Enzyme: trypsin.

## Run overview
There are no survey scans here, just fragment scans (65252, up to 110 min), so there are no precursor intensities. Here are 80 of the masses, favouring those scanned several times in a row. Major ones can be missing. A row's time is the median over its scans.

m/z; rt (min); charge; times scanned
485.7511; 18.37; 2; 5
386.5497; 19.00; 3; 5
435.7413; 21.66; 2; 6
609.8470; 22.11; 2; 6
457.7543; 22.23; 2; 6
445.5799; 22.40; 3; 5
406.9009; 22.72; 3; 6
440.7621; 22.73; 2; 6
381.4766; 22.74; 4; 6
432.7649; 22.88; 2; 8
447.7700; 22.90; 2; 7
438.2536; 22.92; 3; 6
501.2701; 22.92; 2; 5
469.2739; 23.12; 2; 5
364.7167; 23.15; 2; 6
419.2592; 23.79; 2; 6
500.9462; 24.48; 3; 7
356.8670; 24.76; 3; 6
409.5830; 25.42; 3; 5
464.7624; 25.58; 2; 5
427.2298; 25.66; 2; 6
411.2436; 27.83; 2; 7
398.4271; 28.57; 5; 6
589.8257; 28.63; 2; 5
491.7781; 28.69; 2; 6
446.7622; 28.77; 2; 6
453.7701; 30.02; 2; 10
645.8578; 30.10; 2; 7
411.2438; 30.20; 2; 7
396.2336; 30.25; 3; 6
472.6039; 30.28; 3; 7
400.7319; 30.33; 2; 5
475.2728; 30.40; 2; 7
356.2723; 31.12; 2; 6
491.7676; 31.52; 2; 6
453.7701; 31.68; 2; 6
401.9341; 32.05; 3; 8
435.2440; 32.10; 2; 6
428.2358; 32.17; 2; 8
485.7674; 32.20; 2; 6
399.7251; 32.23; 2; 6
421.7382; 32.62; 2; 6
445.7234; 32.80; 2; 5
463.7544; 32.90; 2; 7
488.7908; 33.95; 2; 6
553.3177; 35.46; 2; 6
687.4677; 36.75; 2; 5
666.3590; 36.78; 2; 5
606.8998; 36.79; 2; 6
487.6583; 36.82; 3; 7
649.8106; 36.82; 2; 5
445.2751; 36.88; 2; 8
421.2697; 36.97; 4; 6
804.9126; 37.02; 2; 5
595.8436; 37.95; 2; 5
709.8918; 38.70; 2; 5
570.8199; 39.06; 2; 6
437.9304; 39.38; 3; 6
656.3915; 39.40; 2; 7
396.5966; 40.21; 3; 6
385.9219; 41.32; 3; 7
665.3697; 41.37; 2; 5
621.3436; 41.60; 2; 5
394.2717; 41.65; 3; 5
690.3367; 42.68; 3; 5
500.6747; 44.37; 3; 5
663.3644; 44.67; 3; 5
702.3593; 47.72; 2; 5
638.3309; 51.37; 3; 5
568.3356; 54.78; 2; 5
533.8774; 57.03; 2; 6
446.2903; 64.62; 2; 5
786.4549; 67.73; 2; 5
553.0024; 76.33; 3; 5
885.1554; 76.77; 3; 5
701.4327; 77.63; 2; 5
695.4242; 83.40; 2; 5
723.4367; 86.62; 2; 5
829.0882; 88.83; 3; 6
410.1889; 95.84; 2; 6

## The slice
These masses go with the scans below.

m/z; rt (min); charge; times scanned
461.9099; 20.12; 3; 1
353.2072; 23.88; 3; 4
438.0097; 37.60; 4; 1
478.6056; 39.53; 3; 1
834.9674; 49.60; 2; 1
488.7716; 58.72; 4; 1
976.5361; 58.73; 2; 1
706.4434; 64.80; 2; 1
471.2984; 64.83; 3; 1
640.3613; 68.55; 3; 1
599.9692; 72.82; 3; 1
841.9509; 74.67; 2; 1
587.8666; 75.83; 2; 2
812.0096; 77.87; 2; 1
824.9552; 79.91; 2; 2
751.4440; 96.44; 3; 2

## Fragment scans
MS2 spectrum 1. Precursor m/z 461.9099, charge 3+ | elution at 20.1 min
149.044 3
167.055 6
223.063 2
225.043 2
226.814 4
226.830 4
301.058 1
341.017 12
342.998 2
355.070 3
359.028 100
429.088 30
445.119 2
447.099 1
Candidate: unknown

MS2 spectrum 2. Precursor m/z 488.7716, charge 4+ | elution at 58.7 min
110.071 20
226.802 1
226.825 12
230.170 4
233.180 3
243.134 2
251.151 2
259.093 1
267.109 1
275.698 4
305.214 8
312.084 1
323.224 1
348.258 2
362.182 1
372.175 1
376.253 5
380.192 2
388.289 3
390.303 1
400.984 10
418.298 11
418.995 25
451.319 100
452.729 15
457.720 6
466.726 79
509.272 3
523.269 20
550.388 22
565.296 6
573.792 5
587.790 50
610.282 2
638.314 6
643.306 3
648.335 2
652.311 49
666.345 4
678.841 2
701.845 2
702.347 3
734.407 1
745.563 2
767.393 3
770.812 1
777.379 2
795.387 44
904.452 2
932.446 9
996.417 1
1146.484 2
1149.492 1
Candidate: (+304.21)-METEHIEEVVK(+304.21) (prob. 0.99)
Fragment ions: imm H 110.071, int(IE) 243.134, int(HI) 251.151, int(EE) 259.093, int(EH) 267.109, y2++ 275.698, intact tag 305.214, int(EHI-H2O) 362.182, int(IEE) 372.175, int(EHI) 380.192, y1+ 451.319, b5-H2O++ 457.720, b5++ 466.726, b6++ 523.269, y2+ 550.388, b2+ 565.296, b7++ 587.790, b8-H2O++ 643.306, b3-H2O+ 648.335, b8++ 652.311, b3+ 666.345, b9++ 701.845, b9++ isotope 702.347, a4+ 767.393, b4-H2O+ 777.379, b4+ 795.387, a5+ 904.452, b5+ 932.446

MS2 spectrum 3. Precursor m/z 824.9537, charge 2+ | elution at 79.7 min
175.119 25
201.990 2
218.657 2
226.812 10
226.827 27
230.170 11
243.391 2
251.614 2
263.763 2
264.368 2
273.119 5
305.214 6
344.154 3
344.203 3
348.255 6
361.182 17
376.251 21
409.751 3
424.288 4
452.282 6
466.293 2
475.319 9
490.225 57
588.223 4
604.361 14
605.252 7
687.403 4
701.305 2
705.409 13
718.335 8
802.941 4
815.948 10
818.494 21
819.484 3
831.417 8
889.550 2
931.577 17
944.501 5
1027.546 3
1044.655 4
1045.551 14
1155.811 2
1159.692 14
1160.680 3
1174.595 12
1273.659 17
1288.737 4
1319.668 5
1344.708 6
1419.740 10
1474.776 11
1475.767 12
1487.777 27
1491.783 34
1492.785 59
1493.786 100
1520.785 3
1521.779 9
Candidate: (+304.21)-AVETLILDEADR (prob. 0.99)
Fragment ions: y1+ 175.119, y2-NH3+ 273.119, intact tag 305.214, y3-NH3+ 344.154, a1+ 348.255, y3+ 361.182, b1+ 376.251, b2+ 475.319, y4+ 490.225, y5-NH3+ 588.223, b3+ 604.361, y5+ 605.252, b4-H2O+ 687.403, y6-NH3+ 701.305, b4+ 705.409, y6+ 718.335, precursor-H2O++ 815.948, b5+ 818.494, y7+ 831.417, b6+ 931.577, y8+ 944.501, y9-H2O+ 1027.546, b7+ 1044.655, y9+ 1045.551, b8+ 1159.692, y10+ 1174.595, y11+ 1273.659, b9+ 1288.737

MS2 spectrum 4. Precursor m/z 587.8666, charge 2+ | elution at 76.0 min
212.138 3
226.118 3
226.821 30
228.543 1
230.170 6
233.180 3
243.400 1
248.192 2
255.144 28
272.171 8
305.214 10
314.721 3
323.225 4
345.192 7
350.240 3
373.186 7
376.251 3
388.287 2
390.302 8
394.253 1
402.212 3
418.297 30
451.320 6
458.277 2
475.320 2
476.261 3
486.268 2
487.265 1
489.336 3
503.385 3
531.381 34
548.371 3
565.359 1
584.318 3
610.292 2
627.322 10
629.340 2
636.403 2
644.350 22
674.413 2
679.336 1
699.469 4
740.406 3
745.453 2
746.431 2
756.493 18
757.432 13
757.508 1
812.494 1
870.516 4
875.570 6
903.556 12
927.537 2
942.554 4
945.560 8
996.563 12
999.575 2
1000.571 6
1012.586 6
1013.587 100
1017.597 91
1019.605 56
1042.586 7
Candidate: (+304.21)-LLPAGFPR (prob. 0.99)
Fragment ions: int(PAG) 226.118, y2-NH3+ 255.144, y2+ 272.171, intact tag 305.214, int(PAGF) 373.186, a1+ 390.302, y3-NH3+ 402.212, b1+ 418.297, y4+ 476.261, a2+ 503.385, b2+ 531.381, y6-NH3+ 627.322, y6+ 644.350, b4+ 699.469, y7-NH3+ 740.406, b5+ 756.493, y7+ 757.432, a6+ 875.570, b6+ 903.556

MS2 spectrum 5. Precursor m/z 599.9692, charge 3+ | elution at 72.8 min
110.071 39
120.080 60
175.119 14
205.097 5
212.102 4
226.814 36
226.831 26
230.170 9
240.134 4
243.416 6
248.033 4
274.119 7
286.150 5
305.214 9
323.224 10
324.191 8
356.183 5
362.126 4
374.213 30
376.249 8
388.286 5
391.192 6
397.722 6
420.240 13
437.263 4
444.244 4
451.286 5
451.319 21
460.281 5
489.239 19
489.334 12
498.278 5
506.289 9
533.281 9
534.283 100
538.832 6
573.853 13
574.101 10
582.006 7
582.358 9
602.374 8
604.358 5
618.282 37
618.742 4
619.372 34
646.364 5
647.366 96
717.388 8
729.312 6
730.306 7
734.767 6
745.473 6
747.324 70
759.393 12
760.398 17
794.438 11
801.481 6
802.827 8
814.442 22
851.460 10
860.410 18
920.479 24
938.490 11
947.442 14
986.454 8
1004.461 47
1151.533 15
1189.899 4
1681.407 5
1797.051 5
Candidate: (+304.21)-DNIFGSIEEDAQR (prob. 0.99)
Fragment ions: imm F 120.080, y1+ 175.119, int(FG) 205.097, y2-NH3+ 286.150, intact tag 305.214, y3+ 374.213, b1+ 420.240, y4+ 489.239, a2+ 506.289, b2+ 534.283, y5+ 618.282, a3+ 619.372, b3+ 647.366, y6-H2O+ 729.312, y6-NH3+ 730.306, y6+ 747.324, b4+ 794.438, b5+ 851.460, y7+ 860.410, b6-H2O+ 920.479, b6+ 938.490, y8+ 947.442, y9-H2O+ 986.454, y9+ 1004.461, y10+ 1151.533

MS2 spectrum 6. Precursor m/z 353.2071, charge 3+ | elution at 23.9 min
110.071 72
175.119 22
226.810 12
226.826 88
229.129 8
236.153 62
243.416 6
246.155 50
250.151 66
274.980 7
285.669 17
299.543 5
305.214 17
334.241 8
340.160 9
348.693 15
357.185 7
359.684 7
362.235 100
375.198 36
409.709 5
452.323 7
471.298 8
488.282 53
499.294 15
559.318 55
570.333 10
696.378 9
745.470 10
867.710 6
Candidate: (+304.21)-GHAIEAR (prob. 0.99)
Fragment ions: imm H 110.071, y1+ 175.119, y2-NH3+ 229.129, y2+ 246.155, b2++ 250.151, b3++ 285.669, intact tag 305.214, a1+ 334.241, y6++ 348.693, y3-H2O+ 357.185, b1+ 362.235, y3+ 375.198, a2+ 471.298, y4+ 488.282, b2+ 499.294, y5+ 559.318, b3+ 570.333, y6+ 696.378

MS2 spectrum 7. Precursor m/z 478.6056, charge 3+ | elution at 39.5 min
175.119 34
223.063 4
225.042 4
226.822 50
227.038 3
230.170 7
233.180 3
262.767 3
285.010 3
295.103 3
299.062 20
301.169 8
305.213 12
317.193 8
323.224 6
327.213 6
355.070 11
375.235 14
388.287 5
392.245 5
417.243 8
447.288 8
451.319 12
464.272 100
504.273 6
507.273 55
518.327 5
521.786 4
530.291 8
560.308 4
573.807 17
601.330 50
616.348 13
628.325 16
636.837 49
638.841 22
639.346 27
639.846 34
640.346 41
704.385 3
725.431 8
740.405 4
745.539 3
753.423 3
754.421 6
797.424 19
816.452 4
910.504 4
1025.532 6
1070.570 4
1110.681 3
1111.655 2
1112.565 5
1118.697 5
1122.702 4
Candidate: (+304.21)-SDLGRPESLR (prob. 0.99)
Fragment ions: y1+ 175.119, y5++ 301.169, intact tag 305.213, int(LGR) 327.213, y3+ 375.235, b1+ 392.245, b5++ 417.243, y8++ 464.272, y4+ 504.273, b2+ 507.273, y9++ 521.786, b7++ 530.291, b8++ 573.807, y5+ 601.330, y6-NH3+ 740.405, y7-NH3+ 797.424, b5-NH3+ 816.452, y8-NH3+ 910.504, y9-NH3+ 1025.532

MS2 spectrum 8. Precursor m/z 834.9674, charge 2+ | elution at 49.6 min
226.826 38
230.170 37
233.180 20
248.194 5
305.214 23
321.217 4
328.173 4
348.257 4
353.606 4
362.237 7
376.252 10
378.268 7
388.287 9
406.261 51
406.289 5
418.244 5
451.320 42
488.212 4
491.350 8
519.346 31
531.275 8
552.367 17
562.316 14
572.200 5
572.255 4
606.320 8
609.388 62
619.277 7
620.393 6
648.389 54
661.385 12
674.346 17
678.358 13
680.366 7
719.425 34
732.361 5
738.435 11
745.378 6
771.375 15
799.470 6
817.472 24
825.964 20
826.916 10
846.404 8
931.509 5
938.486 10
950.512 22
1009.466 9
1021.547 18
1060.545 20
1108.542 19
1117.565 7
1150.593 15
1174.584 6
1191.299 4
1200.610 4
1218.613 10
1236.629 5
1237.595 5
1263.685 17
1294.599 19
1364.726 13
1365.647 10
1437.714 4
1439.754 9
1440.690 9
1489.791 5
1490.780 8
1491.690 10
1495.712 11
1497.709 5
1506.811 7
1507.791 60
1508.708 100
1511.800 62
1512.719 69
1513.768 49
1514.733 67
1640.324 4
Candidate: (+304.21)-TLEADPEGTK(+304.21) (prob. 0.99)
Fragment ions: intact tag 305.214, a1+ 378.268, b1+ 406.261, y5++ 418.244, y1+ 451.320, a2+ 491.350, b2+ 519.346, y2+ 552.367, y3+ 609.388, a3+ 620.393, b3+ 648.389, b4+ 719.425, y4+ 738.435, y5-H2O+ 817.472, precursor-H2O++ 825.964, b6+ 931.509, y6+ 950.512, y7+ 1021.547, b7+ 1060.545, b8+ 1117.565, y8+ 1150.593, b9-H2O+ 1200.610, b9+ 1218.613, y9+ 1263.685
Likely also present: (+304.21)-AGEVYNLGGNSER, 2+, precursor 835.43. Ions: b3+ 562.316, y6+ 619.277, b4+ 661.385, y7+ 732.361, y8+ 846.404, b6+ 938.486, y9+ 1009.466, y10+ 1108.542, y12+ 1294.599

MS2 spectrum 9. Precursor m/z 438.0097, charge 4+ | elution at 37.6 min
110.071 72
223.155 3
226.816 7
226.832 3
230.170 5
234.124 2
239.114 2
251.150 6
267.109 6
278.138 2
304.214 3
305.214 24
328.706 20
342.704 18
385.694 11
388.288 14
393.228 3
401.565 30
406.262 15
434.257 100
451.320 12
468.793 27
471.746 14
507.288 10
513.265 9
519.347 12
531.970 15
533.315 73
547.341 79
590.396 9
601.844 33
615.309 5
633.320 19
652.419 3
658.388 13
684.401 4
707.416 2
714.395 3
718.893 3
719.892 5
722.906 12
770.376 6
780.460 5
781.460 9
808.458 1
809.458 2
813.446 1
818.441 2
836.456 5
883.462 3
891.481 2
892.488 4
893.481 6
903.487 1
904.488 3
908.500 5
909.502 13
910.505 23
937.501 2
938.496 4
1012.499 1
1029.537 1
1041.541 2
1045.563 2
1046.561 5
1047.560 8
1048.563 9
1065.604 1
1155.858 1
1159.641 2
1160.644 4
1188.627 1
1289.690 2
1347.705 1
Candidate: (+304.21)-ELHEETVRK(+304.21) (prob. 0.99)
Fragment ions: imm H 110.071, int(LH-CO) 223.155, int(HE-CO) 239.114, int(LH) 251.150, int(HE) 267.109, y2++ 304.214, intact tag 305.214, b3++ 342.704, y7+++ 401.565, a1+ 406.262, b1+ 434.257, y1+ 451.320, y5++ 468.793, b5++ 471.746, b6-H2O++ 513.265, a2+ 519.347, y6++ 533.315, b2+ 547.341, y2-NH3+ 590.396, y7++ 601.844, y8++ 658.388, b3+ 684.401, b4+ 813.446

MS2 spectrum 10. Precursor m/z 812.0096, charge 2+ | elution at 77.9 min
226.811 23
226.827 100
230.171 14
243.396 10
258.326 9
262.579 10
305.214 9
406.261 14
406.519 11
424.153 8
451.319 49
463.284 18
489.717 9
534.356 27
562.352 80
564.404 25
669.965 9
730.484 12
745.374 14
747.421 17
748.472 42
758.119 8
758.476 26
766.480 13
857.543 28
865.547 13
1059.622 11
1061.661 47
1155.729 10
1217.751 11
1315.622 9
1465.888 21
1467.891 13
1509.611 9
Candidate: (+304.21)-TGVPVVW(+15.99)IK(+304.21) (prob. 0.90)
Fragment ions: intact tag 305.214, b1+ 406.261, y1+ 451.319, b2+ 463.284, a3+ 534.356, b3+ 562.352, y2+ 564.404, y3-H2O+ 748.472, b5+ 758.476, y3+ 766.480, b6+ 857.543, y4+ 865.547, b7+ 1059.622, y6+ 1061.661, y8+ 1217.751

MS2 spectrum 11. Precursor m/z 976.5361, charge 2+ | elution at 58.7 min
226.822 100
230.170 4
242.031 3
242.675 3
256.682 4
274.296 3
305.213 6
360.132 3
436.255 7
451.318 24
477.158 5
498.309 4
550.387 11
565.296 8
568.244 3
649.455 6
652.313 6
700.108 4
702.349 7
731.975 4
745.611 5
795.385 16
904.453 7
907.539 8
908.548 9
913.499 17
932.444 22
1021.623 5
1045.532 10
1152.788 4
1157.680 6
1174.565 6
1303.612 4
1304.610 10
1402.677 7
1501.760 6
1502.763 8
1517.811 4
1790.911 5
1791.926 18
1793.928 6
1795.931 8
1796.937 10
Same neutral mass as scan 2, at another charge and at about the same time. Shared peaks include that scan's b2+, b4+, b5+, b8++, y1+ and y2+.
Candidate: (+304.21)-METEHIEEVVK(+304.21) (prob. 0.99)
Fragment ions: intact tag 305.213, b1+ 436.255, y1+ 451.318, y2+ 550.387, b2+ 565.296, y3+ 649.455, b8++ 652.313, b4+ 795.385, a5+ 904.453, y5+ 907.539, y5+ isotope 908.548, b5+ 932.444, b6+ 1045.532, y7+ 1157.680, b7+ 1174.565, b8+ 1303.612, b9+ 1402.677, b10+ 1501.760, b10+ isotope 1502.763

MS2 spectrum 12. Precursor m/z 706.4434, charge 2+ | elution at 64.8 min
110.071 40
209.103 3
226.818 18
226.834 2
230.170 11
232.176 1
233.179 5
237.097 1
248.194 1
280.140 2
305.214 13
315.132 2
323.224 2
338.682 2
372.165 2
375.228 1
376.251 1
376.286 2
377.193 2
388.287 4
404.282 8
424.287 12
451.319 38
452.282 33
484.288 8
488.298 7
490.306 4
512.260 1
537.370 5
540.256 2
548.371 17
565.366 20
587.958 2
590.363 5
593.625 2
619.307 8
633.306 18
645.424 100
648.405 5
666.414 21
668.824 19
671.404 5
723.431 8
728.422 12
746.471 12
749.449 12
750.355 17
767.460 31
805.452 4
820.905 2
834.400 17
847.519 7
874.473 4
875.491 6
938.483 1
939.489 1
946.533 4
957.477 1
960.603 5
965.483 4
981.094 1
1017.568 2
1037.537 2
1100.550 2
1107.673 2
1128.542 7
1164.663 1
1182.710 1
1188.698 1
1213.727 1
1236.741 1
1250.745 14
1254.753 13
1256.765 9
Candidate: (+304.21)-FITTPPK(+304.21) (prob. 0.99)
Fragment ions: intact tag 305.214, a1+ 424.287, y1+ 451.319, b1+ 452.282, a2+ 537.370, y2+ 548.371, b2+ 565.366, y3+ 645.424, b3-H2O+ 648.405, b3+ 666.414, y4+ 746.471, b4-H2O+ 749.449, b4+ 767.460, y5+ 847.519, y6+ 960.603

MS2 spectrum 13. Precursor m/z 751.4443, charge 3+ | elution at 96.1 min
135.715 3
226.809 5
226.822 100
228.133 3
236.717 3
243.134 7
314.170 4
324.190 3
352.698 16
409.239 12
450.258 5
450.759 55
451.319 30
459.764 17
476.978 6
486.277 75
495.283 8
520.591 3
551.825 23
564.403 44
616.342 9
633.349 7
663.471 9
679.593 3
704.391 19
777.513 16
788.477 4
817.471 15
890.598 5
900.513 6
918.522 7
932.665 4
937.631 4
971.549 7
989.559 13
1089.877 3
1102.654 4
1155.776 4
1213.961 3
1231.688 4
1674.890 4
Candidate: (+304.21)-GAEAALTALEMINVLK(+304.21) (prob. 0.99)
Fragment ions: int(ALE) 314.170, y1+ 451.319, y2+ 564.403, b4+ 633.349, y3+ 663.471, b5+ 704.391, y4+ 777.513, b6+ 817.471, y5+ 890.598, b7-H2O+ 900.513, b7+ 918.522, b8-H2O+ 971.549, b8+ 989.559, b9+ 1102.654, b10+ 1231.688

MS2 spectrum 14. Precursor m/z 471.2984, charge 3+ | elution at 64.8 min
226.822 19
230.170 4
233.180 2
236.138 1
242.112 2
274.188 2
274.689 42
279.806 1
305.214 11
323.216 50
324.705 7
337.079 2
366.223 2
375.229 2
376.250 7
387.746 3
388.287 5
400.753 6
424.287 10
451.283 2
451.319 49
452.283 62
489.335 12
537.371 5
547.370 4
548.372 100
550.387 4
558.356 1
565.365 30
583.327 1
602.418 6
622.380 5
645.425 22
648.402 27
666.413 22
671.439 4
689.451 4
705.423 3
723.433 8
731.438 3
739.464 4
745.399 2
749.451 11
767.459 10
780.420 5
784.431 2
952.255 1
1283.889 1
Same neutral mass as scan 12, in a different charge state and at about the same time. The peaks in common include that scan's b1+, b2+, b3+, b4+, y1+, y2+ and y3+.
Candidate: (+304.21)-FITTPPK(+304.21) (prob. 0.98)
Fragment ions: y2++ 274.689, intact tag 305.214, y3++ 323.216, a1+ 424.287, y1+ 451.319, b1+ 452.283, a2+ 537.371, y2+ 548.372, b2+ 565.365, y3+ 645.425, b3-H2O+ 648.402, b3+ 666.413, a4+ 739.464, b4-H2O+ 749.451, b4+ 767.459

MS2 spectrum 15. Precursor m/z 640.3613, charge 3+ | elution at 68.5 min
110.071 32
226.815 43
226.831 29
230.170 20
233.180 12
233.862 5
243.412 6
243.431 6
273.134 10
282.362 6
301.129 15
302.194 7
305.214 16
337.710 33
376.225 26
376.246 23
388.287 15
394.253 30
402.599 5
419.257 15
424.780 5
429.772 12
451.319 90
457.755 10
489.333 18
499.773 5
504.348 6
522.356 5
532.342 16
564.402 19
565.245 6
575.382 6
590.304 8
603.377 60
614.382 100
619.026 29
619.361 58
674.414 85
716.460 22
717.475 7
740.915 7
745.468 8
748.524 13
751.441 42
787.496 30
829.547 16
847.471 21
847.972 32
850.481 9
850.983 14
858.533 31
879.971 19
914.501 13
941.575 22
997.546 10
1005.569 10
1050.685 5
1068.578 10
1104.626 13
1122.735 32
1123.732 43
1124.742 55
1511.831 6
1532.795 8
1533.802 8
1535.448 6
Candidate: (+304.21)-ALNALAM(+15.99)YHYK(+304.21) (prob. 0.99)
Fragment ions: imm H 110.071, int(YH-CO) 273.134, int(YH) 301.129, intact tag 305.214, y3++ 376.225, b1+ 376.246, y1+ 451.319, y4++ 457.755, b2+ 489.333, a3+ 575.382, b3+ 603.377, y2+ 614.382, precursor-CH4SO+++ 619.026, precursor-CH4SO+++ isotope 619.361, b4+ 674.414, y3+ 751.441, b5+ 787.496, b6+ 858.533, y4+ 914.501, b7-CH4SO+ 941.575, y5-CH4SO+ 997.546, b7+ 1005.569, y6-CH4SO+ 1068.578

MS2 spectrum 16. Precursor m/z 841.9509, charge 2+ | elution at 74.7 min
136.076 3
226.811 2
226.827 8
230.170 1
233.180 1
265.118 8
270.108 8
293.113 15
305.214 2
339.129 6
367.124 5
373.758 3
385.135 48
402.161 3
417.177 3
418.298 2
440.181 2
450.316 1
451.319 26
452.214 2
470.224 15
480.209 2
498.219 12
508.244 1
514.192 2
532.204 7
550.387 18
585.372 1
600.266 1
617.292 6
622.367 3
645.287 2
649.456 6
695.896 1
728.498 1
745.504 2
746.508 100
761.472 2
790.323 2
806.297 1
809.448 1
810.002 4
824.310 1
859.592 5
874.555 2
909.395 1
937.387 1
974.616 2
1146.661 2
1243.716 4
Candidate: YEFPGDDIPVVK(+304.21) (prob. 0.99)
Fragment ions: imm Y 136.076, a2+ 265.118, int(PGD) 270.108, b2+ 293.113, intact tag 305.214, int(PGDD) 385.135, int(FPGD) 417.177, b3+ 440.181, y1+ 451.319, int(PGDDI) 498.219, y2+ 550.387, y9++ 622.367, y3+ 649.456, y10++ 695.896, y4-H2O+ 728.498, y4+ 746.508, b7-H2O+ 806.297, b7+ 824.310, y5+ 859.592, a8+ 909.395, b8+ 937.387, y6+ 974.616, y8+ 1146.661, y9+ 1243.716

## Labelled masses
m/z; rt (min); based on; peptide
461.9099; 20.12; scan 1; no label
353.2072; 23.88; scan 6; (+304.21)-GHAIEAR
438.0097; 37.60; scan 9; (+304.21)-ELHEETVRK(+304.21)
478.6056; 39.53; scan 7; (+304.21)-SDLGRPESLR
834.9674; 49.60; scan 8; (+304.21)-TLEADPEGTK(+304.21)
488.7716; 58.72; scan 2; (+304.21)-METEHIEEVVK(+304.21)
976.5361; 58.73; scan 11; (+304.21)-METEHIEEVVK(+304.21)
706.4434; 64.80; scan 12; (+304.21)-FITTPPK(+304.21)
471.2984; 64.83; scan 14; (+304.21)-FITTPPK(+304.21)
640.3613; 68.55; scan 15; (+304.21)-ALNALAM(+15.99)YHYK(+304.21)
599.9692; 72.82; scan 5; (+304.21)-DNIFGSIEEDAQR
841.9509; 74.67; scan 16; YEFPGDDIPVVK(+304.21)
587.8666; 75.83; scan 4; (+304.21)-LLPAGFPR
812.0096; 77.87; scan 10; (+304.21)-TGVPVVW(+15.99)IK(+304.21)
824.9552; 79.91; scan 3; (+304.21)-AVETLILDEADR
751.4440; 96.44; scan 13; (+304.21)-GAEAALTALEMINVLK(+304.21)